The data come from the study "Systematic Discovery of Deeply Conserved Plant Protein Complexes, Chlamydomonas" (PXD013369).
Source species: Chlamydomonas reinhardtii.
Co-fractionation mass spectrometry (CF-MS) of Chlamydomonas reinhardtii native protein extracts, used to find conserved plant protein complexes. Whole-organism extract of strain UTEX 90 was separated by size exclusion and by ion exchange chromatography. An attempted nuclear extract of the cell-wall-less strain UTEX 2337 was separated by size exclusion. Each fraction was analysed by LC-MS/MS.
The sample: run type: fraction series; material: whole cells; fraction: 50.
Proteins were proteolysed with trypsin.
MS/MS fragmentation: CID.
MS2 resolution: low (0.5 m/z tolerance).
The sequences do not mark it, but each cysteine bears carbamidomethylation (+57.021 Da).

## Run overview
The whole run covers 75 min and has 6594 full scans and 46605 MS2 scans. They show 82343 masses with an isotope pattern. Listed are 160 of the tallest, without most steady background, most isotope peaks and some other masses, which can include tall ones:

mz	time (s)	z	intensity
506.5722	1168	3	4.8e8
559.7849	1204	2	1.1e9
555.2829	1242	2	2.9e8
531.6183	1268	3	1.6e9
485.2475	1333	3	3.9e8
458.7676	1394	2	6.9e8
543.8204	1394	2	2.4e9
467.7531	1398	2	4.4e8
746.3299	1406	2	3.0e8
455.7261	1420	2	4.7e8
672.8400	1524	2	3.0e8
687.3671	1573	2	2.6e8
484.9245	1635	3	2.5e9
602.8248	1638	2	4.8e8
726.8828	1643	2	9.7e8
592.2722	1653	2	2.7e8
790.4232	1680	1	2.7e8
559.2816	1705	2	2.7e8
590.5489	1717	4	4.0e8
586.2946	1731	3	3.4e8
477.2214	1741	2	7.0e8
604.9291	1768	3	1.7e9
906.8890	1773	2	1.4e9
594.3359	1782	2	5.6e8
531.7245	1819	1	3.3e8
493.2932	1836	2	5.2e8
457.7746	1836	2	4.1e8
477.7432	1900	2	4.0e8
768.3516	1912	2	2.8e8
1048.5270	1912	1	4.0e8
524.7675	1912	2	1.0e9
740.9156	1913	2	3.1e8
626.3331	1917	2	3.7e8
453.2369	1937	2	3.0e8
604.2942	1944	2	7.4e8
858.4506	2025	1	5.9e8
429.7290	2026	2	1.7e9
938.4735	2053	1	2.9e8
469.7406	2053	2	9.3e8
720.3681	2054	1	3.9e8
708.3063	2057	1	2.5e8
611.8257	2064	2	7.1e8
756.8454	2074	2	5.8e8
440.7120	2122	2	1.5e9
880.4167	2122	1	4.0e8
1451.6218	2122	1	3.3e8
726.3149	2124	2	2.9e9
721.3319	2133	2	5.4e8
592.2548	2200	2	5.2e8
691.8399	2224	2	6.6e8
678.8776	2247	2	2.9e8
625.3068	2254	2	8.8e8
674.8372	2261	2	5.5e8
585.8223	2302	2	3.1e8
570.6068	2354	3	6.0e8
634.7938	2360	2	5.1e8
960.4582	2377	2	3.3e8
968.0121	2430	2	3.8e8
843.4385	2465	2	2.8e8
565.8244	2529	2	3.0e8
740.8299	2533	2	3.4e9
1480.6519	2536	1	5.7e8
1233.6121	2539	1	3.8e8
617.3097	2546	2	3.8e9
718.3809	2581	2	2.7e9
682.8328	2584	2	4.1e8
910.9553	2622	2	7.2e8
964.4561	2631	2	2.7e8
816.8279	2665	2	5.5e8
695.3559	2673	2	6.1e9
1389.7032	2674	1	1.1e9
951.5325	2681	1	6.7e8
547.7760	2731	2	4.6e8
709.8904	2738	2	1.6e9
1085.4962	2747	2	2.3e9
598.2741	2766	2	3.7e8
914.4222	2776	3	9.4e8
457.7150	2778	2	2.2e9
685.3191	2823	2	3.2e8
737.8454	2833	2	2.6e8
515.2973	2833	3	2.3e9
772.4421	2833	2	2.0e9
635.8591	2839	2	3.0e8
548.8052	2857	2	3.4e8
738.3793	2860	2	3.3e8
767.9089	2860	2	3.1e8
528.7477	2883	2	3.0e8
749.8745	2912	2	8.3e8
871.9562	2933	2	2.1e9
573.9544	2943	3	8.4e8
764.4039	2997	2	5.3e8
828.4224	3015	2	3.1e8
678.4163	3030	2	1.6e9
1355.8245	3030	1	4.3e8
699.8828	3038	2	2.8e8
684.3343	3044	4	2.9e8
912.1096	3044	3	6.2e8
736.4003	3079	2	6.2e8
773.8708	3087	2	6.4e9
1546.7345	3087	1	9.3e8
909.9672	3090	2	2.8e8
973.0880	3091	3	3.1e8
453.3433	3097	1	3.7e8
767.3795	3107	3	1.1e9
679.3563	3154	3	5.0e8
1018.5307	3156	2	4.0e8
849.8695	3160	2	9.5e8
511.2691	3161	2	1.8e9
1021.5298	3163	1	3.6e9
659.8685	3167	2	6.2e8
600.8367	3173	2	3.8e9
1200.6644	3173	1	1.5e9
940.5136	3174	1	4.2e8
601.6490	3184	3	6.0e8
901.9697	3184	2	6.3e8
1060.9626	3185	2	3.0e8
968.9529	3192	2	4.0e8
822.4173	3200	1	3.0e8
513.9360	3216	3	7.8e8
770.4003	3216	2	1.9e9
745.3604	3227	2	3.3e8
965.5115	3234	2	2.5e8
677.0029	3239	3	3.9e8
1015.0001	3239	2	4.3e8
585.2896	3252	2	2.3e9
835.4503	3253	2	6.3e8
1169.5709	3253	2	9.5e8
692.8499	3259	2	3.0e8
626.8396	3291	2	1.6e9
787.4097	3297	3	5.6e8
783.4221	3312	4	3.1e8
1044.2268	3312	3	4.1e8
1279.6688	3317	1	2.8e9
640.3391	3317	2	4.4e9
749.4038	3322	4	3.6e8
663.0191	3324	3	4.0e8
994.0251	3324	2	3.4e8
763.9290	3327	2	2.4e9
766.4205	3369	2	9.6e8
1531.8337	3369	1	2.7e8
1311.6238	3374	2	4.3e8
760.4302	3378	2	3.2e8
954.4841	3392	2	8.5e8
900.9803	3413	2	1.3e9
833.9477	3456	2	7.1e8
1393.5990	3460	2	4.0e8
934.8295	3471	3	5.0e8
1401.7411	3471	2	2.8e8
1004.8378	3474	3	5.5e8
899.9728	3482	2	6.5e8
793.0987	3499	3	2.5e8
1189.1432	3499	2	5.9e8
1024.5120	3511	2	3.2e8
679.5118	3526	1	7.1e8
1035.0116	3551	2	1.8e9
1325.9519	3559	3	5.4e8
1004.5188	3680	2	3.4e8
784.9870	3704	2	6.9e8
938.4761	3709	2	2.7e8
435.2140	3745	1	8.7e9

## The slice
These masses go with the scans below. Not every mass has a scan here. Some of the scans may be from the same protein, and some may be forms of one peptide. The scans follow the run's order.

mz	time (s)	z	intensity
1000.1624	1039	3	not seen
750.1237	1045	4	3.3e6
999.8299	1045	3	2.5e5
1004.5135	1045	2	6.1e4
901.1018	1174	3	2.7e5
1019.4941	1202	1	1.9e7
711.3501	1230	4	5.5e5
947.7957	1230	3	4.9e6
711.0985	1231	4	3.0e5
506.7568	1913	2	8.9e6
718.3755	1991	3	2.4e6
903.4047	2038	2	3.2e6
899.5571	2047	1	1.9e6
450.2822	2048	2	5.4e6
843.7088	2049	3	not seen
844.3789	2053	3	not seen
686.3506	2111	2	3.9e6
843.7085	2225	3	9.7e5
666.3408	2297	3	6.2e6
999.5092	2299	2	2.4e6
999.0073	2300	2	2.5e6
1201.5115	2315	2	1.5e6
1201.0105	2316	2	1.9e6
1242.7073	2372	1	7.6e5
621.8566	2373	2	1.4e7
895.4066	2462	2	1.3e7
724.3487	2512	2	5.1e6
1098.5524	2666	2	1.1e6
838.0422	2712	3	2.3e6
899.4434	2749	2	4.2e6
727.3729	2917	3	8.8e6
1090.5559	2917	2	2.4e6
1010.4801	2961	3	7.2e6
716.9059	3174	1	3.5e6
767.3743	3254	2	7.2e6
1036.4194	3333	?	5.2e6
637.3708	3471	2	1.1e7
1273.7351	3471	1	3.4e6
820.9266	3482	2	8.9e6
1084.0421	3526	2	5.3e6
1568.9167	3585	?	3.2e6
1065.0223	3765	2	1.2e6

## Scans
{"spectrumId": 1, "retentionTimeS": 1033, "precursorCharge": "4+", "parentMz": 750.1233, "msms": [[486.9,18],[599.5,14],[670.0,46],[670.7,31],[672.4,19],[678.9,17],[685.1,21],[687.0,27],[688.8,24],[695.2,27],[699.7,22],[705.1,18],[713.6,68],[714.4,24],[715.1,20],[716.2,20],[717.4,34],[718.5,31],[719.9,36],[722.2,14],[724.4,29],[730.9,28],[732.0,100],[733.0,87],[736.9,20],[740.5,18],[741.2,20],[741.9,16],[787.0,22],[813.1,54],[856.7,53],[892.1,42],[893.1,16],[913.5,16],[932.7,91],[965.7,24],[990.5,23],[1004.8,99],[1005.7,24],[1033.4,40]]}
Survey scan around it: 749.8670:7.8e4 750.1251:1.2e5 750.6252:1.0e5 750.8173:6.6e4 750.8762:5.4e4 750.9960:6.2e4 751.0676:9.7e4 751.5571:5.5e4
Best hit: RAASSAGASSSGPGAASGAAGGASPLQGGGGSGKPAK
Conf.: 90%
From: Uncharacterized protein (CHLRE_12g510000v5, A0A2K3D2N5)
What each peak is: 670.0 y25^3; 672.4 b8; 685.1 y16^2; 713.6 y17^2; 716.2 b18^2; 787.0 b20^2; 813.1 y20^2; 856.7 y21^2; 892.1 y22^2; 990.5 b12; 1004.8 y25^2; 1033.4 y26^2

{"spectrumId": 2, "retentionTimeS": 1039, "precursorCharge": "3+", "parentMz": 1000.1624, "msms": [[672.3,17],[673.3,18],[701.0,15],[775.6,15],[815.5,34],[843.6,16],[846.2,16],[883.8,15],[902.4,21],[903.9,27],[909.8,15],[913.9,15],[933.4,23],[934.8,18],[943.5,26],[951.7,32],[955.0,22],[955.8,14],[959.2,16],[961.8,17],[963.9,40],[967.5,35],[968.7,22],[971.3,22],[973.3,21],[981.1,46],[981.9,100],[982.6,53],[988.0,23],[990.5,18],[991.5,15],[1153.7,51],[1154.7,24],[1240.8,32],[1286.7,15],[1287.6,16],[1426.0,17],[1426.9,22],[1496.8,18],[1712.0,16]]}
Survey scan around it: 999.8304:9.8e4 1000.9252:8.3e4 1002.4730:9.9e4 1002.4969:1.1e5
Best hit: RAASSAGASSSGPGAASGAAGGASPLQGGGGSGKPAK at M+1
Conf.: 90%
From: Uncharacterized protein (CHLRE_12g510000v5, A0A2K3D2N5)
What each peak is: 672.3 b8; 775.6 y19-18^2; 815.5 y10; 933.4 b11; 943.5 y11; 990.5 b12; 991.5 b12+i; 1153.7 y13; 1154.7 y13+i; 1240.8 y14; 1286.7 b16; 1496.8 y18; 1712.0 y21

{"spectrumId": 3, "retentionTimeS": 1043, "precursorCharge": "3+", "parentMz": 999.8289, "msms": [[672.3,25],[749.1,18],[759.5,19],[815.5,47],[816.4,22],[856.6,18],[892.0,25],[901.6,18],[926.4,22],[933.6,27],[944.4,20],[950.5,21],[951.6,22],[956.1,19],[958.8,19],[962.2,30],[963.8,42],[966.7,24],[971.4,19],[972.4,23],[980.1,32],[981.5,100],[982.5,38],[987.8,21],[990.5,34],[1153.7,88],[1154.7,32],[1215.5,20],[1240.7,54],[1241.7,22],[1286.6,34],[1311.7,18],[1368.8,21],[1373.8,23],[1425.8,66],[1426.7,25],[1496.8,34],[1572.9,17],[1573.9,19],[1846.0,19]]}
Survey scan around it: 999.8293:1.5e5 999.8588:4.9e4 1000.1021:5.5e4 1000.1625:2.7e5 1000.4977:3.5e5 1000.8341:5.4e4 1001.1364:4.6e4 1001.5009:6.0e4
Same neutral mass as scan 1, in a different charge state and at about the same time. Recurring here: scan 1's b8, b12, y21^2 and y22^2.
Best hit: RAASSAGASSSGPGAASGAAGGASPLQGGGGSGKPAK
Conf.: 90%
From: Uncharacterized protein (CHLRE_12g510000v5, A0A2K3D2N5)
What each peak is: 672.3 b8; 749.1 y18^2; 759.5 b9; 815.5 y10; 816.4 y10+i; 856.6 y21^2; 892.0 y22^2; 933.6 b11; 951.6 b36^3; 956.1 y24^2; 971.4 b25^2; 990.5 b12; 1153.7 y13; 1154.7 y13+i; 1215.5 b15; 1240.7 y14; 1241.7 y14+i; 1286.6 b16; 1311.7 y15; 1368.8 y16; 1373.8 b17; 1425.8 y17; 1426.7 y17+i; 1496.8 y18; 1572.9 b20; 1573.9 b20+i

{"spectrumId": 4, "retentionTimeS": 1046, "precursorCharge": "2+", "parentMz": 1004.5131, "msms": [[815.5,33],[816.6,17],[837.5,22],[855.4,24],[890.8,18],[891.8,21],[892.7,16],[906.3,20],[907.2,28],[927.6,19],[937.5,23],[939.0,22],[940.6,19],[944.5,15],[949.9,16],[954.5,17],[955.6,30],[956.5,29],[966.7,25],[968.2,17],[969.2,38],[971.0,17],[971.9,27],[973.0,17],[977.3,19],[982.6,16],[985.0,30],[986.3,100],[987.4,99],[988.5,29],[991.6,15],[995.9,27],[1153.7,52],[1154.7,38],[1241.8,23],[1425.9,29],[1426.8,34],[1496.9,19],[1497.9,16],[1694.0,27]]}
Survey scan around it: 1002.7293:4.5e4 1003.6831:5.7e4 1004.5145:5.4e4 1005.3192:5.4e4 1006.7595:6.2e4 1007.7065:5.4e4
Against scan 3, this peptide measures about 989.45 Da lighter. The two peak together, so the shorter may have broken off the longer in the ion source. Recurring here: that scan's y10, y13, y17 and y18.
Best hit: PGAASGAAGGASPLQGGGGSGKPAK
Conf.: 90%
From: Uncharacterized protein (CHLRE_12g510000v5, A0A2K3D2N5)
What each peak is: 815.5 y10; 816.6 y10+i; 837.5 b12-18; 855.4 b12; 927.6 y23^2; 1153.7 y13; 1154.7 y13+i; 1425.9 y17; 1496.9 y18; 1497.9 y18+i; 1694.0 b22

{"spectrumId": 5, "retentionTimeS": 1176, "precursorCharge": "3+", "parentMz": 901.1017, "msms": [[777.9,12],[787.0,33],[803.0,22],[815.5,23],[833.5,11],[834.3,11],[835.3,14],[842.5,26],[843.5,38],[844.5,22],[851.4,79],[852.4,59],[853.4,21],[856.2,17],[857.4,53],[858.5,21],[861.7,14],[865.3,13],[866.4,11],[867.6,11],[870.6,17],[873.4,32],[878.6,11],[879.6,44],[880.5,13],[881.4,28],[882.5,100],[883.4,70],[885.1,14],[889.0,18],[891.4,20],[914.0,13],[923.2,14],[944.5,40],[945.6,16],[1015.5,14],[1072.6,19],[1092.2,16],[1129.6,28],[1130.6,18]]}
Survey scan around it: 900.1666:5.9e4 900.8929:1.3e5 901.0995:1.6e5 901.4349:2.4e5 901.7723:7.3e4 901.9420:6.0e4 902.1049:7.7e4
Relative to scan 3, this peptide measures about 296.18 Da lighter. Shifted by that mass: scan 3's y13 to 857.4 (y10 here), y14 to 944.5 (y11 here), y16 to 1072.6 (y13 here), y17 to 1129.6 (y14 here).
Best hit: RAASSAGASSSGPGAASGAAGGASPLQGGGGSGK
Conf.: 60%
From: Uncharacterized protein (CHLRE_12g510000v5, A0A2K3D2N5), if the peptide is right
What each peak is: 787.0 b20^2; 815.5 b21^2; 857.4 y10; 858.5 y10+i; 879.6 b23^2; 885.1 y23^2; 923.2 b24^2; 944.5 y11; 945.6 y11+i; 1015.5 y12 or y26^2; 1072.6 y13; 1092.2 b27^2; 1129.6 y14; 1130.6 y14+i

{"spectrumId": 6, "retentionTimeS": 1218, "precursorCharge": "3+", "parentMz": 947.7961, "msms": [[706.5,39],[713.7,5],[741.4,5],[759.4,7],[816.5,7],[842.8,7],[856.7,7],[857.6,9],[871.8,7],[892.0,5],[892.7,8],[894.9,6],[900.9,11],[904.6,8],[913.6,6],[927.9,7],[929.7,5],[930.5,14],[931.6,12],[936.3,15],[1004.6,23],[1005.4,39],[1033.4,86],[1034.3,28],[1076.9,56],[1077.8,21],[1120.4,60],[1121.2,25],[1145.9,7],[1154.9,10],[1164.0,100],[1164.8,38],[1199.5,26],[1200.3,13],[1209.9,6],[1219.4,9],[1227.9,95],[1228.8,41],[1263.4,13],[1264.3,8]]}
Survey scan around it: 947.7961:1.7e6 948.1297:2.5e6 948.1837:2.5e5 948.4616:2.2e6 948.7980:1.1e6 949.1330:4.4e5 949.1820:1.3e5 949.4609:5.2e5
Relative to scan 1, the neutral mass is about 156.10 Da lighter. Shared peaks include that scan's y21^2, y22^2 and y25^2.
Best hit: AASSAGASSSGPGAASGAAGGASPLQGGGGSGKPAK
Conf.: 90%
From: Uncharacterized protein (CHLRE_12g510000v5, A0A2K3D2N5)
What each peak is: 759.4 b10-18; 816.5 b11-18; 856.7 y21^2; 892.0 y22^2; 900.9 y34^3; 1004.6 y25^2; 1033.4 y26^2 or b27-18^2; 1076.9 y27^2; 1120.4 y28^2; 1164.0 y29^2; 1199.5 b16-18 or y30^2; 1227.9 y31^2; 1263.4 y32^2

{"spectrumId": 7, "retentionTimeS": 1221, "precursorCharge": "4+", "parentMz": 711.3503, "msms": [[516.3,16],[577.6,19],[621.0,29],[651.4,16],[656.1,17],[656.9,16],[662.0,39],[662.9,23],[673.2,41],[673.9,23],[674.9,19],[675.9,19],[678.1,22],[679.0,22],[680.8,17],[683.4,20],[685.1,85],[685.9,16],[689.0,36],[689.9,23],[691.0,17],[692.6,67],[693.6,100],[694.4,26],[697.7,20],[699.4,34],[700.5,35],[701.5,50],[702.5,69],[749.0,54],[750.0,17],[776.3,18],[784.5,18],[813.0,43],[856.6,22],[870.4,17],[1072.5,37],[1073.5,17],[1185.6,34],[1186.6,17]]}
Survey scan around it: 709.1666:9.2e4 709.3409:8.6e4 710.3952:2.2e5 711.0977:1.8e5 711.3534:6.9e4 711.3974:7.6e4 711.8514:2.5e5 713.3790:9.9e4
Best hit: AASSAGASSSGPGAASGAAGGASPLQGGGGSGKPAK at M+1
Conf.: 90%
From: Uncharacterized protein (CHLRE_12g510000v5, A0A2K3D2N5)
What each peak is: 516.3 b7; 577.6 y13^2; 621.0 y14^2; 673.2 b18^2; 685.1 y16^2; 689.0 y26^3; 701.5 y8; 749.0 y18^2; 784.5 y19^2; 813.0 y20^2; 856.6 y21^2

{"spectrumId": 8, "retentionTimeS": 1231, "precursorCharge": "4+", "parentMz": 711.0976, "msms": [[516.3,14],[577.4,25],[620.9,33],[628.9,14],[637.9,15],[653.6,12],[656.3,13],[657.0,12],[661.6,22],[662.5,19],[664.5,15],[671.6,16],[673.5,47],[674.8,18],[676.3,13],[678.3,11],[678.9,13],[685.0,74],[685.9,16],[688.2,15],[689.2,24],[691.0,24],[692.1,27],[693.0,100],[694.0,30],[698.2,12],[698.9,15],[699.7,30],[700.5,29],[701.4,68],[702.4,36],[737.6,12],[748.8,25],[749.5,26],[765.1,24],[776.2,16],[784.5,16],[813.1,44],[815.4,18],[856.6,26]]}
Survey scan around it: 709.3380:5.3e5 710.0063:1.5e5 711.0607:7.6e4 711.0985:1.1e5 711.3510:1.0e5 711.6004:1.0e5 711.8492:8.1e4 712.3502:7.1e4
Against scan 1, this peptide measures about 156.10 Da lighter. Shared peaks include that scan's y16^2, y20^2 and y21^2. Shifted by that mass: that scan's b8 to 516.3 (b7 here).
Best hit: AASSAGASSSGPGAASGAAGGASPLQGGGGSGKPAK
Conf.: 90%
From: Uncharacterized protein (CHLRE_12g510000v5, A0A2K3D2N5)
What each peak is: 516.3 b7; 620.9 y14^2; 673.5 b18^2; 685.0 y16^2; 701.4 y8; 702.4 y8+i; 737.6 b20^2; 748.8 y18^2; 784.5 y19^2; 813.1 y20^2; 815.4 y10; 856.6 y21^2

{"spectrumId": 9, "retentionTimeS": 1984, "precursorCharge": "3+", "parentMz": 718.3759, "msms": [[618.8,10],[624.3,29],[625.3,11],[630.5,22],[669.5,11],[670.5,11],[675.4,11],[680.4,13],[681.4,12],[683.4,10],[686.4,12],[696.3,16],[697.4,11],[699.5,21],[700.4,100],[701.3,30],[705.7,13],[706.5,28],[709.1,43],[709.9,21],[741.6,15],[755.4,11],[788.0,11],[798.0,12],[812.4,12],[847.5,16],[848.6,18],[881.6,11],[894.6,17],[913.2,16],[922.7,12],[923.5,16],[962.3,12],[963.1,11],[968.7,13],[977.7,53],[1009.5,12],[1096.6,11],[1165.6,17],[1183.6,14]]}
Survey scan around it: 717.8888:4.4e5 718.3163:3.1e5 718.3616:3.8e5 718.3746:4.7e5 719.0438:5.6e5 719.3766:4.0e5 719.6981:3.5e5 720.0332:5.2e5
Best hit: RAKEETLAASSDGTELALYK
Conf.: 85%
From: Uncharacterized protein (CHLRE_12g510000v5, A0A2K3D2N5)
What each peak is: 630.5 b12^2; 700.4 b14-18^2; 709.1 b14^2; 894.6 y8; 922.7 b18^2; 1009.5 y9; 1096.6 y10; 1183.6 y11

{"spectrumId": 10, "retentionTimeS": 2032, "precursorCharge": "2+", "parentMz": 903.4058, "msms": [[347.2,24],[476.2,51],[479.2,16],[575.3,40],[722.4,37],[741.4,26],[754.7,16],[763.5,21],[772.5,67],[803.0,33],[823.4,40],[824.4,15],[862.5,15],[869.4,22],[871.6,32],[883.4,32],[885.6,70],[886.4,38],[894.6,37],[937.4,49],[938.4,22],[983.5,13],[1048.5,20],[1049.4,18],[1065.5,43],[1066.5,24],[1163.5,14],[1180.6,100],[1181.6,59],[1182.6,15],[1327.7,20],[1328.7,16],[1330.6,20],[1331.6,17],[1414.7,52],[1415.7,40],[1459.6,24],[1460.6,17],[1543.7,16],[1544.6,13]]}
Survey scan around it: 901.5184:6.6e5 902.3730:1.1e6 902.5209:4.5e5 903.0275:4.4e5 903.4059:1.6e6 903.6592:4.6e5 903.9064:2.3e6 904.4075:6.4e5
Best hit: YVESFDQNTM[Oxidation]VETAR
Conf.: 99%
From: Uncharacterized protein (CHLRE_12g510000v5, A0A2K3D2N5)
What each peak is: 347.2 y3; 476.2 y4; 479.2 b4; 575.3 y5; 722.4 y6; 741.4 b6; 763.5 y13-18^2; 772.5 y13^2; 823.4 y7; 824.4 y7+i; 869.4 b7; 894.6 prec-18^2; 937.4 y8; 938.4 y8+i; 983.5 b8; 1048.5 y9-17; 1065.5 y9; 1163.5 y10-17; 1180.6 y10; 1181.6 y10+i; 1327.7 y11; 1328.7 y11+i; 1330.6 b11; 1331.6 b11+i; 1414.7 y12; 1415.7 y12+i; 1459.6 b12; 1460.6 b12+i; 1543.7 y13; 1544.6 y13+i

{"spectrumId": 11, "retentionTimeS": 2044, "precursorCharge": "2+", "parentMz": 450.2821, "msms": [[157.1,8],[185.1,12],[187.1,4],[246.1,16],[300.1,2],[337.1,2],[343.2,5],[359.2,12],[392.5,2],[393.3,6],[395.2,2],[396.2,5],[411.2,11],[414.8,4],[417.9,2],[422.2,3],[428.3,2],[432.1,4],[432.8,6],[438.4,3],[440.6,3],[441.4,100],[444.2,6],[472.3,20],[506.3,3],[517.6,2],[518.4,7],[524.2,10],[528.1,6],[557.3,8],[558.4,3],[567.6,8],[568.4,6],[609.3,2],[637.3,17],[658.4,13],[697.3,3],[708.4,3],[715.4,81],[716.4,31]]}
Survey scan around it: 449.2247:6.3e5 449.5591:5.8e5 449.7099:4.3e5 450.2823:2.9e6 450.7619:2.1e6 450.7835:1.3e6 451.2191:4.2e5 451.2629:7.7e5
Best hit: ALGTLPLSK
Conf.: 99%
From: Uncharacterized protein (CHLRE_12g510000v5, A0A2K3D2N5)
What each peak is: 157.1 a2; 185.1 b2; 343.2 b4; 414.8 y8^2; 428.3 a5; 438.4 b5-18; 441.4 prec-18^2; 444.2 y4; 557.3 y5; 558.4 y5+i; 658.4 y6; 697.3 y7-18; 715.4 y7; 716.4 y7+i

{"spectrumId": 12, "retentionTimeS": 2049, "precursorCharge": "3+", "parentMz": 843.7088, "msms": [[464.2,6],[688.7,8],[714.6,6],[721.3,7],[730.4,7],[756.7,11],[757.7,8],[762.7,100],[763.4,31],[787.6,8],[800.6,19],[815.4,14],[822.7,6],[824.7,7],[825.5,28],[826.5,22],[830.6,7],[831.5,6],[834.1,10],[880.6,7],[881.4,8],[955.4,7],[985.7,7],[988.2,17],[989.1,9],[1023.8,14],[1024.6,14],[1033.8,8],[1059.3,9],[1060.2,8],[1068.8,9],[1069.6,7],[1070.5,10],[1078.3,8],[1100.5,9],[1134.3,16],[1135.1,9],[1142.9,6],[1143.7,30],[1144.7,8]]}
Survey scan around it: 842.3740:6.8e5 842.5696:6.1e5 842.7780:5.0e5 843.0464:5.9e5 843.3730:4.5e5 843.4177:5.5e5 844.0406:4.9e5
Best hit: KLTAQMQEAVGDDADSM[Oxidation]QEAMSR at M+1
Conf.: 85%
From: Uncharacterized protein (CHLRE_12g510000v5, A0A2K3D2N5)
What each peak is: 464.2 y4; 721.3 y6; 787.6 b15^2; 955.4 y8; 1068.8 b20^2; 1070.5 y9; 1100.5 b10; 1134.3 b21^2

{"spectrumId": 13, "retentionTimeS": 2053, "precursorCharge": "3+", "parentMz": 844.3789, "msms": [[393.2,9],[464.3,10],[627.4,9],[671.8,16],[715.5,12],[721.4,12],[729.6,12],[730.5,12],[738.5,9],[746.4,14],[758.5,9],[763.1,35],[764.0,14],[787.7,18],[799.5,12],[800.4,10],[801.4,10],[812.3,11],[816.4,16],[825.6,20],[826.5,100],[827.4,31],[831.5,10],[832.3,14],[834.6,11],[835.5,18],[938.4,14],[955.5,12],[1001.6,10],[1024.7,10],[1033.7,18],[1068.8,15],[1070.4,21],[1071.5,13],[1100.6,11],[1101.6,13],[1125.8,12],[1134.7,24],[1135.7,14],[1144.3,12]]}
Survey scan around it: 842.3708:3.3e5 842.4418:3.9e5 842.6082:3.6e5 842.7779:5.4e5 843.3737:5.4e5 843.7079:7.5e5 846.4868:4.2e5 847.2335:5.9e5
Best hit: KLTAQMQEAVGDDADSM[Oxidation]QEAMSR at M+3
Conf.: 90%
From: Uncharacterized protein (CHLRE_12g510000v5, A0A2K3D2N5)
What each peak is: 393.2 y3; 464.3 y4; 721.4 y6; 787.7 b15^2; 938.4 y8-17; 955.5 y8; 1001.6 b9; 1068.8 b20^2; 1070.4 y9; 1071.5 y9+i; 1100.6 b10; 1144.3 y21^2

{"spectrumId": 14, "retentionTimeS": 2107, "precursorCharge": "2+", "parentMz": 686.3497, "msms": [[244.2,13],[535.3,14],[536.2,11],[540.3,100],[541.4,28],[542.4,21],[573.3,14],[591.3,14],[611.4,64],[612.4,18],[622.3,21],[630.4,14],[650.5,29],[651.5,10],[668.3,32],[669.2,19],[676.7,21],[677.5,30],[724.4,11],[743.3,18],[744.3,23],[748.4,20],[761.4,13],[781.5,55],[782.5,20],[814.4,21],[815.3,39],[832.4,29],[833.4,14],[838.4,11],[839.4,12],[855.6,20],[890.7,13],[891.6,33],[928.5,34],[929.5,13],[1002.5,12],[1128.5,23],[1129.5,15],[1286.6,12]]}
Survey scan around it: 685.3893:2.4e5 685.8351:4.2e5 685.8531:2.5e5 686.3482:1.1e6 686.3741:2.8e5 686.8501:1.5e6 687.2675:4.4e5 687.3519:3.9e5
Best hit: EANEFGLAPAQPK
Conf.: 99%
From: Uncharacterized protein (CHLRE_12g510000v5, A0A2K3D2N5)
What each peak is: 244.2 y2; 540.3 y5; 541.4 y5+i; 573.3 b5-18; 591.3 b5; 611.4 y6; 612.4 y6+i; 630.4 b6-18; 677.5 prec-18^2; 724.4 y7; 743.3 b7-18; 744.3 b7-17; 761.4 b7; 781.5 y8; 782.5 y8+i; 814.4 b8-18; 815.3 b8-17; 832.4 b8; 833.4 b8+i; 928.5 y9; 929.5 b9; 1128.5 b11; 1129.5 b11+i

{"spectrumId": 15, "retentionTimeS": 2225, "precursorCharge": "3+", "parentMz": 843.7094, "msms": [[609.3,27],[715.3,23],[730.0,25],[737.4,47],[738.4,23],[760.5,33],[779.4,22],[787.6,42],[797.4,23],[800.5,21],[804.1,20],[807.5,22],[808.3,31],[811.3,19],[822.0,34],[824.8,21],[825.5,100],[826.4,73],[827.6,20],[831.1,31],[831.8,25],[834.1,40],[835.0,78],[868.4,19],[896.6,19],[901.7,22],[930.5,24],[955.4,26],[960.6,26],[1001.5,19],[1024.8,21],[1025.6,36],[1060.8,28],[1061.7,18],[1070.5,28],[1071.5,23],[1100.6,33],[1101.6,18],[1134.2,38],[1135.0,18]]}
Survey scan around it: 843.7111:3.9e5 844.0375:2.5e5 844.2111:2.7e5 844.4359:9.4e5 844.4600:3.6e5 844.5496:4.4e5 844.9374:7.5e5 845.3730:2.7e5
Best hit: KLTAQMQEAVGDDADSMQEAM[Oxidation]SR at M+1
Conf.: 99%
From: Uncharacterized protein (CHLRE_12g510000v5, A0A2K3D2N5)
What each peak is: 609.3 y5; 730.0 b14^2; 737.4 y6; 738.4 y6+i; 787.6 b15^2; 822.0 b16-18^2; 831.1 b16^2; 868.4 y7; 896.6 b17^2; 930.5 b8; 955.4 y8; 960.6 b18^2; 1001.5 b9; 1060.8 b20^2; 1070.5 y9; 1071.5 y9+i; 1100.6 b10; 1101.6 b10+i; 1134.2 b21^2

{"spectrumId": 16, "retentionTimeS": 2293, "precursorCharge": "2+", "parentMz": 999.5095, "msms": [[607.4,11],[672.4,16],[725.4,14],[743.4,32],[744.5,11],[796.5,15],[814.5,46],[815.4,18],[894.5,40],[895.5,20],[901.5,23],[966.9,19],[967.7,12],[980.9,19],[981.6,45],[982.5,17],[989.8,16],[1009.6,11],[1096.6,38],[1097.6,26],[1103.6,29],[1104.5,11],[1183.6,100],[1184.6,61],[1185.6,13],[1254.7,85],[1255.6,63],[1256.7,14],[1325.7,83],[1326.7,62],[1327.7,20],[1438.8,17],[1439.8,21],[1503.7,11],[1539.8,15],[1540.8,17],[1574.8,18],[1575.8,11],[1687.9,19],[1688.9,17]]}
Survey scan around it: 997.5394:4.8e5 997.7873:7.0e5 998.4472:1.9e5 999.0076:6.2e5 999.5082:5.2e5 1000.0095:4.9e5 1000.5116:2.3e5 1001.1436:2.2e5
Best hit: AKEETLAASSDGTELALYK at M+1
Conf.: 99%
From: Uncharacterized protein (CHLRE_12g510000v5, A0A2K3D2N5)
What each peak is: 607.4 y5; 672.4 b6; 725.4 b7-18; 743.4 b7; 744.5 b7+i; 796.5 b8-18; 814.5 b8; 815.4 b8+i; 894.5 y8; 895.5 y8+i; 901.5 b9; 1009.6 y9; 1096.6 y10; 1097.6 y10+i; 1103.6 b11; 1104.5 b11+i; 1183.6 y11; 1184.6 y11+i; 1254.7 y12; 1255.6 y12+i; 1325.7 y13; 1326.7 y13+i; 1438.8 y14; 1503.7 b15; 1539.8 y15; 1540.8 y15+i; 1574.8 b16; 1575.8 b16+i; 1687.9 b17; 1688.9 b17+i

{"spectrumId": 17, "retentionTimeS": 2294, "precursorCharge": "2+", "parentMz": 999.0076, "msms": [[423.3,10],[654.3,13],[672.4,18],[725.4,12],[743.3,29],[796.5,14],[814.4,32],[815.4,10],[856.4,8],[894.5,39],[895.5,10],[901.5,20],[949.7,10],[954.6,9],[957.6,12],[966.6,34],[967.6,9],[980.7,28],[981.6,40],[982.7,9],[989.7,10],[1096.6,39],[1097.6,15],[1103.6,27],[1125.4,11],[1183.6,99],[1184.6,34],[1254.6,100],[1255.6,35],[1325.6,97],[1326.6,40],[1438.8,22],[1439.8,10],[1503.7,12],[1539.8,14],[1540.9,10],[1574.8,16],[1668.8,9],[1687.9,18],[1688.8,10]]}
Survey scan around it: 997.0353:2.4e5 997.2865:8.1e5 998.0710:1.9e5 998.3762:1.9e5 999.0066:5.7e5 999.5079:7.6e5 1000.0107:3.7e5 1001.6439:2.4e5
Against scan 9, this peptide measures about 156.11 Da lighter. Recurring here: scan 9's y8, y10 and y11.
Best hit: AKEETLAASSDGTELALYK
Conf.: 99%
From: Uncharacterized protein (CHLRE_12g510000v5, A0A2K3D2N5)
What each peak is: 423.3 y3; 654.3 b6-18; 672.4 b6; 725.4 b7-18; 743.3 b7; 796.5 b8-18; 814.4 b8; 815.4 b8+i; 894.5 y8; 895.5 y8+i; 901.5 b9; 954.6 y18-18^2; 1096.6 y10; 1097.6 y10+i; 1103.6 b11; 1183.6 y11; 1184.6 y11+i; 1254.6 y12; 1255.6 y12+i; 1325.6 y13; 1326.6 y13+i; 1438.8 y14; 1439.8 y14+i; 1503.7 b15; 1539.8 y15; 1540.9 y15+i; 1574.8 b16; 1668.8 y16; 1687.9 b17; 1688.8 b17+i

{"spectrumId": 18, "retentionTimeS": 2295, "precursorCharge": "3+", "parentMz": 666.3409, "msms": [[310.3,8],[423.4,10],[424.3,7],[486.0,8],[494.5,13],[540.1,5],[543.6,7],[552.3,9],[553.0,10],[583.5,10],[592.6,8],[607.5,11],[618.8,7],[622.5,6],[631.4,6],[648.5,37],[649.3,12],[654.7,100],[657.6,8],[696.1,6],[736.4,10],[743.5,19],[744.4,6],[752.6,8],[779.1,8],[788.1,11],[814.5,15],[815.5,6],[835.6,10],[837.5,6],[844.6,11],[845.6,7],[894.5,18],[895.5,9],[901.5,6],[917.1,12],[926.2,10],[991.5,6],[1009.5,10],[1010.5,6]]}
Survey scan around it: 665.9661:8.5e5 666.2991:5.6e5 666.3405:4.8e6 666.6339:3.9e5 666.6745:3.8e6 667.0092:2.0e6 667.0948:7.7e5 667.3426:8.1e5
Same neutral mass as scan 17, in a different charge state and at about the same time. Shared peaks include scan 17's b7, b8, b9, y3 and y8.
Best hit: AKEETLAASSDGTELALYK
Conf.: 99%
From: Uncharacterized protein (CHLRE_12g510000v5, A0A2K3D2N5)
What each peak is: 310.3 y2; 423.4 y3; 486.0 b10-18^2; 494.5 y4; 552.3 b11^2; 583.5 y11-18^2; 592.6 y11^2; 607.5 y5; 622.5 b13-18^2; 631.4 b13^2; 654.7 y13-18^2; 696.1 b14^2; 736.4 y6; 743.5 b7; 744.4 b7+i; 752.6 b15^2; 779.1 b16-18^2; 788.1 b16^2; 814.5 b8; 815.5 b8+i; 837.5 y7; 844.6 b17^2; 894.5 y8; 895.5 y8+i; 901.5 b9; 917.1 b18-18^2; 926.2 b18^2; 1009.5 y9; 1010.5 y9+i

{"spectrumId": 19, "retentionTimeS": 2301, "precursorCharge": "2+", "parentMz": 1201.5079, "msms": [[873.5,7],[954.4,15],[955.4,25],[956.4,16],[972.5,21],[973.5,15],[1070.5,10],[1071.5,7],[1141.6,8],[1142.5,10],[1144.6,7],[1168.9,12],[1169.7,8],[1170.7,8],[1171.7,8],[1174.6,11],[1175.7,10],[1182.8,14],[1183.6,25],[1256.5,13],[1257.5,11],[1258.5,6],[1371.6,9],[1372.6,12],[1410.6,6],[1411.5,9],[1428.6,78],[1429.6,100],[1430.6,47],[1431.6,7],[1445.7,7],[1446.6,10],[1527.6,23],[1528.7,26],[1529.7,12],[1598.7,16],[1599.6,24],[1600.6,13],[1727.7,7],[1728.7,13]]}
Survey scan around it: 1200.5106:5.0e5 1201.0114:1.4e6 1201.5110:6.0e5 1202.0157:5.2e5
Best hit: LTAQMQEAVGDDADSM[Oxidation]QEAMSR at M+2
Conf.: 50%
Other possibilities: LTAQMQEAVGDDADSMQEAM[Oxidation]SR at M+2 - 35%; LTAQMQEAVGDDADSM[Oxidation]Q[Deamidated]EAMSR at M+1 - 5%
From: Uncharacterized protein (CHLRE_12g510000v5, A0A2K3D2N5)
What each peak is, assuming the first: 873.5 b8; 954.4 b9-18; 955.4 y8; 956.4 y8+i; 972.5 b9; 973.5 b9+i; 1070.5 y9; 1071.5 y9+i; 1141.6 y10; 1144.6 b11; 1256.5 y11; 1257.5 y11+i; 1371.6 y12; 1410.6 y13-18; 1411.5 y13-17; 1428.6 y13; 1445.7 b14; 1527.6 y14; 1528.7 y14+i; 1598.7 y15; 1727.7 y16

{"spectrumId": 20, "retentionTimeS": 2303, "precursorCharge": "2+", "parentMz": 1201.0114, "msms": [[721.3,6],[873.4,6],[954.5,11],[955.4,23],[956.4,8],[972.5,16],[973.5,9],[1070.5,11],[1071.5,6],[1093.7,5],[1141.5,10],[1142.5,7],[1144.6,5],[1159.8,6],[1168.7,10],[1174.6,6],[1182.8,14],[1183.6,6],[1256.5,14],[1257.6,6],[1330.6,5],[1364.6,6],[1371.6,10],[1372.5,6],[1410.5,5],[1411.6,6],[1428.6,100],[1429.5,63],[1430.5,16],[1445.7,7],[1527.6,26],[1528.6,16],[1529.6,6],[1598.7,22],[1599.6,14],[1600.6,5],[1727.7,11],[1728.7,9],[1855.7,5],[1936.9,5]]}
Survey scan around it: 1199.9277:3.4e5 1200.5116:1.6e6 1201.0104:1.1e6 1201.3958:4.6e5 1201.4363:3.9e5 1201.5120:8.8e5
Best hit: LTAQMQEAVGDDADSM[Oxidation]QEAMSR at M+1
Conf.: 90%
Other possibilities: LTAQMQEAVGDDADSMQEAM[Oxidation]SR at M+1 - 5%
The doubt is over which residue is modified.
From: Uncharacterized protein (CHLRE_12g510000v5, A0A2K3D2N5)
What each peak is, assuming the first: 721.3 y6; 873.4 b8; 954.5 b9-18; 955.4 y8; 956.4 y8+i; 972.5 b9; 973.5 b9+i; 1070.5 y9; 1071.5 y9+i; 1093.7 y20^2; 1141.5 y10; 1142.5 y10+i; 1144.6 b11; 1256.5 y11; 1257.6 y11+i; 1330.6 b13; 1371.6 y12; 1372.5 y12+i; 1410.5 y13-18; 1411.6 y13-17; 1428.6 y13; 1429.5 y13+i; 1445.7 b14; 1527.6 y14; 1528.6 y14+i; 1598.7 y15; 1599.6 y15+i; 1727.7 y16; 1728.7 y16+i; 1855.7 y17; 1936.9 b18

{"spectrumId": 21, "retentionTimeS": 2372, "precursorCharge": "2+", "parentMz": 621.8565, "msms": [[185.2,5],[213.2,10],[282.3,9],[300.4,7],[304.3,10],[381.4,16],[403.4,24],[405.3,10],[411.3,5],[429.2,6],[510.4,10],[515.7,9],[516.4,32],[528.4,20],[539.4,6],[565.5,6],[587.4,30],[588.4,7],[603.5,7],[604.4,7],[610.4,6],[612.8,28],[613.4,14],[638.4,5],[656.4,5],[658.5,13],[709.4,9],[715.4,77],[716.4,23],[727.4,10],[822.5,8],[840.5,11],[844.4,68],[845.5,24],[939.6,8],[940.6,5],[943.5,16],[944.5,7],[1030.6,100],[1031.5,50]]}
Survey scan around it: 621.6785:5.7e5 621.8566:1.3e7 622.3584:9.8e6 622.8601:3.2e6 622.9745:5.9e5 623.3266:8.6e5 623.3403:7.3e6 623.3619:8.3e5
Best hit: IVSVEGAALVER
Conf.: 99%
From: Uncharacterized protein (CHLRE_12g510000v5, A0A2K3D2N5)
What each peak is: 185.2 a2; 213.2 b2; 282.3 b3-18; 300.4 b3; 304.3 y2; 381.4 b4-18; 403.4 y3; 510.4 b5-18; 515.7 y10^2; 516.4 y4; 528.4 b5; 565.5 y11^2; 587.4 y5; 588.4 y5+i; 612.8 prec-18^2; 638.4 b7-18; 656.4 b7; 658.5 y6; 709.4 b8-18; 715.4 y7; 716.4 y7+i; 727.4 b8; 822.5 b9-18; 840.5 b9; 844.4 y8; 845.5 y8+i; 939.6 b10; 940.6 b10+i; 943.5 y9; 944.5 y9+i; 1030.6 y10; 1031.5 y10+i

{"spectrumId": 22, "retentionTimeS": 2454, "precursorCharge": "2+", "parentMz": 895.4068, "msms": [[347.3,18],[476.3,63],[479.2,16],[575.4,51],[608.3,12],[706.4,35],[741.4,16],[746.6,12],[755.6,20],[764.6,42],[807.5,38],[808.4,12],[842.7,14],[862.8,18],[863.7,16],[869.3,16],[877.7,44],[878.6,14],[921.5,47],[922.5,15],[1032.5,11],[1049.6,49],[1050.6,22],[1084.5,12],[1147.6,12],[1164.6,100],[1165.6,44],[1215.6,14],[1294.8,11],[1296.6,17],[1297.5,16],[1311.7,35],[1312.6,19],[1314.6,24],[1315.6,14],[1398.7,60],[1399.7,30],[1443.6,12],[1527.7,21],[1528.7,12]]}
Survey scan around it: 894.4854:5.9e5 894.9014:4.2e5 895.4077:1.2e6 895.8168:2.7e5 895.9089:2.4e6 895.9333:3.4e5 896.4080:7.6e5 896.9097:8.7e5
Against scan 10, this peptide measures about 16.00 Da lighter. Shared peaks include scan 10's b4, b6, b7, y3, y4 and y5. Moved by the same mass: that scan's b11 to 1314.6, b12 to 1443.6, y6 to 706.4, y7 to 807.5, y8 to 921.5.
Best hit: YVESFDQNTMVETAR
Conf.: 99%
From: Uncharacterized protein (CHLRE_12g510000v5, A0A2K3D2N5)
What each peak is: 347.3 y3; 476.3 y4; 479.2 b4; 575.4 y5; 608.3 b5-18; 706.4 y6; 741.4 b6; 755.6 y13-18^2; 764.6 y13^2; 807.5 y7; 808.4 y7+i; 869.3 b7; 921.5 y8; 922.5 y8+i; 1032.5 y9-17; 1049.6 y9; 1050.6 y9+i; 1084.5 b9; 1147.6 y10-17; 1164.6 y10; 1165.6 y10+i; 1215.6 b10; 1296.6 b11-18; 1297.5 b11-18+i; 1311.7 y11; 1312.6 y11+i; 1314.6 b11; 1315.6 b11+i; 1398.7 y12; 1399.7 y12+i; 1443.6 b12; 1527.7 y13; 1528.7 y13+i

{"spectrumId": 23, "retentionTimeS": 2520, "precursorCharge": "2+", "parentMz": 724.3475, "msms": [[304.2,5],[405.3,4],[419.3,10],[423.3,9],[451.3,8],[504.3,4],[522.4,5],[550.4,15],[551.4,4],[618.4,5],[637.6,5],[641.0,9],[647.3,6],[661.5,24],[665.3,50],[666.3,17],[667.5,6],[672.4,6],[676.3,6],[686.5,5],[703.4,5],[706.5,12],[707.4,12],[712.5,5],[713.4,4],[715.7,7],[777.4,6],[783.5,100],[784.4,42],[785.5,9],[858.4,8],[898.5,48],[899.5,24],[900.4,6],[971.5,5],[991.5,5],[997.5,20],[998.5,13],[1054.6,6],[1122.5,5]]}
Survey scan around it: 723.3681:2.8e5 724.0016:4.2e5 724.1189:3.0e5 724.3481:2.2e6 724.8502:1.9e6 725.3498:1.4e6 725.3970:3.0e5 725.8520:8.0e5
Best hit: MDGFVDPPNTNLK
Conf.: 90%
From: Uncharacterized protein (CHLRE_12g510000v5, A0A2K3D2N5)
What each peak is: 304.2 b3; 423.3 a4; 451.3 b4; 522.4 a5; 550.4 b5; 551.4 b5+i; 647.3 b6-18; 665.3 b6; 666.3 b6+i; 686.5 y6; 783.5 y7; 784.4 y7+i; 898.5 y8; 899.5 y8+i; 997.5 y9; 998.5 y9+i

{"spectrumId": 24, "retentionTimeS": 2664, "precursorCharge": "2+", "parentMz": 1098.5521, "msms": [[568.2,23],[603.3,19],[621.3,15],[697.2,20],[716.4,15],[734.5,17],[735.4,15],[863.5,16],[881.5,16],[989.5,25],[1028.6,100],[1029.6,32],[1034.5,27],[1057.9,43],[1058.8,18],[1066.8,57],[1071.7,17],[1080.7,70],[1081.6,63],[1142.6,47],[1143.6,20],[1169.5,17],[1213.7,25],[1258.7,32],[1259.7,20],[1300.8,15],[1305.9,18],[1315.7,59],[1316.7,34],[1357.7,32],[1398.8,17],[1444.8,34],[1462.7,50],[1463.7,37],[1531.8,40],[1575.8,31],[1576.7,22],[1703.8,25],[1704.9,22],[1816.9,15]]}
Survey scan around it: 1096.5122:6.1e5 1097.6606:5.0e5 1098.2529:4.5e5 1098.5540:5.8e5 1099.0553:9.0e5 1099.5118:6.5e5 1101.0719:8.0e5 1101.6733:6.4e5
Best hit: EHLLQIM[Oxidation]GPTASAYSTAYVK
Conf.: 90%
From: Uncharacterized protein (CHLRE_12g510000v5, A0A2K3D2N5)
What each peak is: 603.3 b5-18; 621.3 b5; 716.4 b6-18; 734.5 b6; 863.5 b7-18; 881.5 b7; 989.5 y9; 1258.7 y12; 1259.7 y12+i; 1315.7 y13; 1316.7 y13+i; 1462.7 y14; 1463.7 y14+i; 1575.8 y15; 1576.7 y15+i; 1703.8 y16; 1704.9 y16+i; 1816.9 y17

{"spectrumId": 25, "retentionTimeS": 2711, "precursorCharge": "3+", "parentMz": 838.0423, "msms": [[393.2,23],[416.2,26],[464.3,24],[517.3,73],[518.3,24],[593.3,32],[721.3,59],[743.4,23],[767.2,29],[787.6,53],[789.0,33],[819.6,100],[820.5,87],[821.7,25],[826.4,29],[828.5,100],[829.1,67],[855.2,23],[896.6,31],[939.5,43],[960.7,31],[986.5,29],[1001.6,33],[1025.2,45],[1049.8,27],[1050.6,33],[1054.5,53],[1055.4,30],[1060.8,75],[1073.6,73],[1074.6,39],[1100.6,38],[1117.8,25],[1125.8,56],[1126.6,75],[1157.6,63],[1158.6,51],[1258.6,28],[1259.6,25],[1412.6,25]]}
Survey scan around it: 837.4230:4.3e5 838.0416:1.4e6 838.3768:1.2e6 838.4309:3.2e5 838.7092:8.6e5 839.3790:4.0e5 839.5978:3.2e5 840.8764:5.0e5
Best hit: KLTAQMQEAVGDDADSMQEAMSR
Conf.: 99%
From: Uncharacterized protein (CHLRE_12g510000v5, A0A2K3D2N5)
What each peak is: 393.2 y3; 464.3 y4; 593.3 y5; 721.3 y6; 787.6 b15^2; 896.6 b17^2; 939.5 y8; 960.7 b18^2; 1001.6 b9; 1025.2 b19^2; 1049.8 y19^2; 1054.5 y9; 1055.4 y9+i; 1060.8 b20^2; 1100.6 b10; 1125.8 b21^2; 1157.6 b11; 1158.6 b11+i; 1412.6 y13

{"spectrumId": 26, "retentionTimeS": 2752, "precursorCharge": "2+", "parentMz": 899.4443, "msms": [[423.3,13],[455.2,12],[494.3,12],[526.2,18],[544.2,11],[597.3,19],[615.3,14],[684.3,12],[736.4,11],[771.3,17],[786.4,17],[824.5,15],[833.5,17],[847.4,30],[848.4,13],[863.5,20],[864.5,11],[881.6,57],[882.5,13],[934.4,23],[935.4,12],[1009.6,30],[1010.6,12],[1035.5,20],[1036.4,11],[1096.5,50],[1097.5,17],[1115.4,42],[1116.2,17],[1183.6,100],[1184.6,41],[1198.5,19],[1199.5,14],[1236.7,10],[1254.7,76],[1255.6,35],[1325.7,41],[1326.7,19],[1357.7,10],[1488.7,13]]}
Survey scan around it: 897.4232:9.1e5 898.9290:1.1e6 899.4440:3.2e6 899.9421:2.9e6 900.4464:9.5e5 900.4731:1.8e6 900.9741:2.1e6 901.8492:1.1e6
Compared with scan 17, the neutral mass is about 199.13 Da lighter. The peaks in common include that scan's y3, y10, y11, y12 and y13. Moved by the same mass: scan 17's b7 to 544.2 (b5 here), b8 to 615.3 (b6 here), b17 to 1488.7 (b15 here).
Best hit: EETLAASSDGTELALYK
Conf.: 99%
From: Uncharacterized protein (CHLRE_12g510000v5, A0A2K3D2N5)
What each peak is: 423.3 y3; 455.2 b4-18; 494.3 y4; 526.2 b5-18; 544.2 b5; 597.3 b6-18; 615.3 b6; 684.3 b7-18; 736.4 y6; 1009.6 y9; 1010.6 y9+i; 1096.5 y10; 1097.5 y10+i; 1183.6 y11; 1184.6 y11+i; 1236.7 y12-18; 1254.7 y12; 1255.6 y12+i; 1325.7 y13; 1326.7 y13+i; 1357.7 b14-18; 1488.7 b15

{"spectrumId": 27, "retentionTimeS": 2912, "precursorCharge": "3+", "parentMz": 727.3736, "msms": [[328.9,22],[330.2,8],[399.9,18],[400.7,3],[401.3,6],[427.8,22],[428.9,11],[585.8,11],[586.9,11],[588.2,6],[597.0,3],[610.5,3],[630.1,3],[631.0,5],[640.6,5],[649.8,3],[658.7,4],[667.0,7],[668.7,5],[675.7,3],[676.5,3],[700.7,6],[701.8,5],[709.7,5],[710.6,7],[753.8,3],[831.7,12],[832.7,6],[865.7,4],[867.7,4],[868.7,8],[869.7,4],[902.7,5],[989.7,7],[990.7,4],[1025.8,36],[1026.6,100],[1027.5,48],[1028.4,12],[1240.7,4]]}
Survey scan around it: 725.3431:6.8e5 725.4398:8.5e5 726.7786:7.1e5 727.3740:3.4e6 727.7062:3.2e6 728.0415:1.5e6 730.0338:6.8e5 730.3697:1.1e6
Best hit: EHLLQIMGPTASAYSTAYVK
Conf.: 90%
From: Uncharacterized protein (CHLRE_12g510000v5, A0A2K3D2N5)
What each peak is: 630.1 y12^2; 631.0 b12-18^2; 658.7 y13^2; 668.7 y6; 675.7 b13^2; 831.7 y7; 832.7 y7+i; 865.7 b7; 902.7 y8; 989.7 y9; 990.7 y9+i; 1025.8 y19^2

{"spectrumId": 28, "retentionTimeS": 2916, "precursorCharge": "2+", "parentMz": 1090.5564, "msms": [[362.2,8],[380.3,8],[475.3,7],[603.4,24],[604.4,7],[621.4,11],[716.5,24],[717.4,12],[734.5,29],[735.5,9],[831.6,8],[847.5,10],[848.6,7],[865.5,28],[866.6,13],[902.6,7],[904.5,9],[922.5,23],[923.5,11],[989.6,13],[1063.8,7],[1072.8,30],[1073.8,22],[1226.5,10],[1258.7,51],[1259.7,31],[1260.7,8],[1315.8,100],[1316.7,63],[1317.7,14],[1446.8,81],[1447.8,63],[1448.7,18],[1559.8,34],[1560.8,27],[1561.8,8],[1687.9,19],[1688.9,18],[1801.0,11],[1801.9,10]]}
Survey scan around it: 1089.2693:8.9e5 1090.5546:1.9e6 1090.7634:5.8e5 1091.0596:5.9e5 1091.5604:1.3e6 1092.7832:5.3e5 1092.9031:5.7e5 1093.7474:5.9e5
Same neutral mass as scan 27, at another charge and at about the same time. Recurring here: scan 27's b7, y7, y8 and y9.
Best hit: EHLLQIMGPTASAYSTAYVK
Conf.: 90%
From: Uncharacterized protein (CHLRE_12g510000v5, A0A2K3D2N5)
What each peak is: 362.2 b3-18; 380.3 b3; 475.3 b4-18; 603.4 b5-18; 621.4 b5; 716.5 b6-18; 734.5 b6; 735.5 b6+i; 831.6 y7; 847.5 b7-18; 865.5 b7; 866.6 b7+i; 902.6 y8; 904.5 b8-18; 922.5 b8; 923.5 b8+i; 989.6 y9; 1258.7 y12; 1259.7 y12+i; 1315.8 y13; 1316.7 y13+i; 1446.8 y14; 1447.8 y14+i; 1559.8 y15; 1560.8 y15+i; 1687.9 y16; 1688.9 y16+i; 1801.0 y17; 1801.9 y17+i

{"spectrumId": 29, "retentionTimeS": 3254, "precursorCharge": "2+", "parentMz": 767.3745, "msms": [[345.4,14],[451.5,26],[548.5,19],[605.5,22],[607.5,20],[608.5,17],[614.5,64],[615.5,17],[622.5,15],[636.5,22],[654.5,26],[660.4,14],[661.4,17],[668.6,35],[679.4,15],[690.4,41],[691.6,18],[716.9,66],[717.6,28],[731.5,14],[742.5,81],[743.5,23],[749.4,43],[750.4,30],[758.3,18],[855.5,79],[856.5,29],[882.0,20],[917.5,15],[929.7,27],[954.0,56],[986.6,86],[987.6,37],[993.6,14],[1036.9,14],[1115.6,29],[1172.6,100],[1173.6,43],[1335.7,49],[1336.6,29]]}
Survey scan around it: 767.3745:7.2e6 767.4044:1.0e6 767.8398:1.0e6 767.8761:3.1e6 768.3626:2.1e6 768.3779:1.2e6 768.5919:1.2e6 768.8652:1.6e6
Best hit: TPYGEMLQYYLR
Conf.: 99%
From: Uncharacterized protein (CHLRE_12g510000v5, A0A2K3D2N5)
What each peak is: 451.5 y3; 548.5 b5; 614.5 y4; 615.5 y4+i; 661.4 b6-18; 668.6 y10^2; 679.4 b6; 716.9 y11^2; 742.5 y5; 743.5 y5+i; 758.3 prec-18^2; 855.5 y6; 856.5 y6+i; 986.6 y7; 987.6 y7+i; 1115.6 y8; 1172.6 y9; 1173.6 y9+i; 1335.7 y10; 1336.6 y10+i

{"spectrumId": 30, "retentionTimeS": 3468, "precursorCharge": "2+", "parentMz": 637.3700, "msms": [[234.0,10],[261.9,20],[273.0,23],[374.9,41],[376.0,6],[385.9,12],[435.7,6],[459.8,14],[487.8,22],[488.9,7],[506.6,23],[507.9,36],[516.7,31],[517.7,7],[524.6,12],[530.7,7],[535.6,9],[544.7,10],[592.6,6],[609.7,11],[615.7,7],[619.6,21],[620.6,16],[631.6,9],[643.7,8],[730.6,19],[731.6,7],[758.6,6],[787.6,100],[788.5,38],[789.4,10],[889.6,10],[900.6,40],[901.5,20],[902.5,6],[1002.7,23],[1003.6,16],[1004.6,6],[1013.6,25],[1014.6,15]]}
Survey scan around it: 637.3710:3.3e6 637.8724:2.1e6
Best hit: FLLLGVDMLPR
Conf.: 99%
From: Uncharacterized protein (CHLRE_12g510000v5, A0A2K3D2N5)
What each peak is: 516.7 y4; 517.7 y4+i; 544.7 b5; 615.7 a6; 631.6 y5; 643.7 b6; 730.6 y6; 731.6 y6+i; 758.6 b7; 787.6 y7; 788.5 y7+i; 889.6 b8; 900.6 y8; 901.5 y8+i; 1002.7 b9; 1003.6 b9+i; 1013.6 y9; 1014.6 y9+i

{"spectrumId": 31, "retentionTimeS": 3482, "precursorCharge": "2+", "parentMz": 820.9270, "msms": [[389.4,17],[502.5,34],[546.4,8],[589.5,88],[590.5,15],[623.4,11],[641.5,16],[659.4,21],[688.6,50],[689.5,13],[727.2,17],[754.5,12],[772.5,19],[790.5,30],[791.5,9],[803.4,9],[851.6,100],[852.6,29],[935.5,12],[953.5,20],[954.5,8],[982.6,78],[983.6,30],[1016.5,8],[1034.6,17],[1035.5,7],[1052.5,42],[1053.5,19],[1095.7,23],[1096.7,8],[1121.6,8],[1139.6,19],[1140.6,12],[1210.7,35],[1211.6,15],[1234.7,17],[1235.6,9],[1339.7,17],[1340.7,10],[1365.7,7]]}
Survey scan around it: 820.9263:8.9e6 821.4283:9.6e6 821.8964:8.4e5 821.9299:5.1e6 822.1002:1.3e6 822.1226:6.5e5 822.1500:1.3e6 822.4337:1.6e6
Best hit: STLEDLMYVSILEK
Conf.: 99%
From: Uncharacterized protein (CHLRE_12g510000v5, A0A2K3D2N5)
What each peak is: 389.4 y3; 502.5 y4; 546.4 b5; 589.5 y5; 590.5 y5+i; 641.5 b6-18; 659.4 b6; 688.6 y6; 689.5 y6+i; 727.2 y12^2; 772.5 b7-18; 790.5 b7; 791.5 b7+i; 851.6 y7; 852.6 y7+i; 935.5 b8-18; 953.5 b8; 954.5 b8+i; 982.6 y8; 983.6 y8+i; 1034.6 b9-18; 1052.5 b9; 1053.5 b9+i; 1095.7 y9; 1096.7 y9+i; 1121.6 b10-18; 1139.6 b10; 1140.6 b10+i; 1210.7 y10; 1211.6 y10+i; 1234.7 b11-18; 1235.6 b11-18+i; 1339.7 y11; 1340.7 y11+i; 1365.7 b12

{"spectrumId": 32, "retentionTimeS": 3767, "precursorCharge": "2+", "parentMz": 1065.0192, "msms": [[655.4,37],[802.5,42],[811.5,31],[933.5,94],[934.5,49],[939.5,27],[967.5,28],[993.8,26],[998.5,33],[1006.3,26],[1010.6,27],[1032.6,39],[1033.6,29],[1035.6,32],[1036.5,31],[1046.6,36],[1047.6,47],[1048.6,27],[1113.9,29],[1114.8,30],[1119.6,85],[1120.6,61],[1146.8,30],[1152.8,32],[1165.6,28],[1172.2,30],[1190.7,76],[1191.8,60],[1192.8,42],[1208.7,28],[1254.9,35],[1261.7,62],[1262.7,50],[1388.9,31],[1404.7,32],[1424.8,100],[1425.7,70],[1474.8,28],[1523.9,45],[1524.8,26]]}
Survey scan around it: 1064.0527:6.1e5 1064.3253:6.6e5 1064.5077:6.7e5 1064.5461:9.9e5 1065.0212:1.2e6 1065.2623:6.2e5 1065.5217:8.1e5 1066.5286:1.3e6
Best hit: FQMAQVYAASVMFGYFLR
Conf.: 99%
From: Uncharacterized protein (CHLRE_12g510000v5, A0A2K3D2N5)
What each peak is: 655.4 y5; 802.5 y6; 933.5 y7; 934.5 y7+i; 939.5 b8; 1010.6 b9; 1032.6 y8; 1033.6 y8+i; 1119.6 y9; 1120.6 y9+i; 1190.7 y10; 1191.8 y10+i; 1261.7 y11; 1262.7 y11+i; 1424.8 y12; 1425.7 y12+i; 1474.8 b13; 1523.9 y13; 1524.8 y13+i

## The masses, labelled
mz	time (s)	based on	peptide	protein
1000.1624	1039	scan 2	RAASSAGASSSGPGAASGAAGGASPLQGGGGSGKPAK at M+1	Uncharacterized protein (A0A2K3D2N5)
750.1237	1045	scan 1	RAASSAGASSSGPGAASGAAGGASPLQGGGGSGKPAK	Uncharacterized protein (A0A2K3D2N5)
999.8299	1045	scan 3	RAASSAGASSSGPGAASGAAGGASPLQGGGGSGKPAK	Uncharacterized protein (A0A2K3D2N5)
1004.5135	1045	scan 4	PGAASGAAGGASPLQGGGGSGKPAK	Uncharacterized protein (A0A2K3D2N5)
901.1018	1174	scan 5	RAASSAGASSSGPGAASGAAGGASPLQGGGGSGK (uncertain)	Uncharacterized protein (A0A2K3D2N5), if the peptide is right
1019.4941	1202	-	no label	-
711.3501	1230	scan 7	AASSAGASSSGPGAASGAAGGASPLQGGGGSGKPAK at M+1	Uncharacterized protein (A0A2K3D2N5)
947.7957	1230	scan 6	AASSAGASSSGPGAASGAAGGASPLQGGGGSGKPAK	Uncharacterized protein (A0A2K3D2N5)
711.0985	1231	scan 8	AASSAGASSSGPGAASGAAGGASPLQGGGGSGKPAK	Uncharacterized protein (A0A2K3D2N5)
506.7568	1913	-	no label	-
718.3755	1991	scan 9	RAKEETLAASSDGTELALYK	Uncharacterized protein (A0A2K3D2N5)
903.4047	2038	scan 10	YVESFDQNTM[Oxidation]VETAR	Uncharacterized protein (A0A2K3D2N5)
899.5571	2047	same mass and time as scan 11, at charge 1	ALGTLPLSK	Uncharacterized protein (A0A2K3D2N5)
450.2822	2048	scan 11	ALGTLPLSK	Uncharacterized protein (A0A2K3D2N5)
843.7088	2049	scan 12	KLTAQMQEAVGDDADSM[Oxidation]QEAMSR at M+1	Uncharacterized protein (A0A2K3D2N5)
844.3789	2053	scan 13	KLTAQMQEAVGDDADSM[Oxidation]QEAMSR at M+3	Uncharacterized protein (A0A2K3D2N5)
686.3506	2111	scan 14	EANEFGLAPAQPK	Uncharacterized protein (A0A2K3D2N5)
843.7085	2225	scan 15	KLTAQMQEAVGDDADSMQEAM[Oxidation]SR at M+1	Uncharacterized protein (A0A2K3D2N5)
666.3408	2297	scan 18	AKEETLAASSDGTELALYK	Uncharacterized protein (A0A2K3D2N5)
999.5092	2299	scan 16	AKEETLAASSDGTELALYK at M+1	Uncharacterized protein (A0A2K3D2N5)
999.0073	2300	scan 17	AKEETLAASSDGTELALYK	Uncharacterized protein (A0A2K3D2N5)
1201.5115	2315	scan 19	LTAQMQEAVGDDADSM[Oxidation]QEAMSR at M+2 (modification uncertain)	Uncharacterized protein (A0A2K3D2N5)
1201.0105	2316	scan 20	LTAQMQEAVGDDADSM[Oxidation]QEAMSR at M+1 (site uncertain)	Uncharacterized protein (A0A2K3D2N5)
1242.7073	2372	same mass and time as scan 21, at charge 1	IVSVEGAALVER	Uncharacterized protein (A0A2K3D2N5)
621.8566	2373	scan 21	IVSVEGAALVER	Uncharacterized protein (A0A2K3D2N5)
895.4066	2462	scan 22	YVESFDQNTMVETAR	Uncharacterized protein (A0A2K3D2N5)
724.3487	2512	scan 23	MDGFVDPPNTNLK	Uncharacterized protein (A0A2K3D2N5)
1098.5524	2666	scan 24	EHLLQIM[Oxidation]GPTASAYSTAYVK	Uncharacterized protein (A0A2K3D2N5)
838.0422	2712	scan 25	KLTAQMQEAVGDDADSMQEAMSR	Uncharacterized protein (A0A2K3D2N5)
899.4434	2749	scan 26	EETLAASSDGTELALYK	Uncharacterized protein (A0A2K3D2N5)
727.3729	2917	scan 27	EHLLQIMGPTASAYSTAYVK	Uncharacterized protein (A0A2K3D2N5)
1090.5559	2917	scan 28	EHLLQIMGPTASAYSTAYVK	Uncharacterized protein (A0A2K3D2N5)
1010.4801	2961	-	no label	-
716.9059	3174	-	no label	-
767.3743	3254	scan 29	TPYGEMLQYYLR	Uncharacterized protein (A0A2K3D2N5)
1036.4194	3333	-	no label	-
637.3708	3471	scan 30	FLLLGVDMLPR	Uncharacterized protein (A0A2K3D2N5)
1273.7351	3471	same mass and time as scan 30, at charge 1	FLLLGVDMLPR	Uncharacterized protein (A0A2K3D2N5)
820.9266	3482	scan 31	STLEDLMYVSILEK	Uncharacterized protein (A0A2K3D2N5)
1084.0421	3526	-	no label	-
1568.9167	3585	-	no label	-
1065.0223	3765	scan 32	FQMAQVYAASVMFGYFLR	Uncharacterized protein (A0A2K3D2N5)

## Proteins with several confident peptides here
- Scans 1, 2, 3, 4, 6, 7, 8, 9, 10, 11, 12, 13, 14, 15, 16, 17, 18, 19, 20, 21, 22, 23, 24, 25, 26, 27, 28, 29, 30, 31 and 32: 18 peptides of Uncharacterized protein (CHLRE_12g510000v5, A0A2K3D2N5). These scans cover residues 45-69, 94-113, 125-162, 179-198, 202-219, 230-238, 299-335, 343-369 and 380-402 of its 466 residues. Scan 5 may belong here too.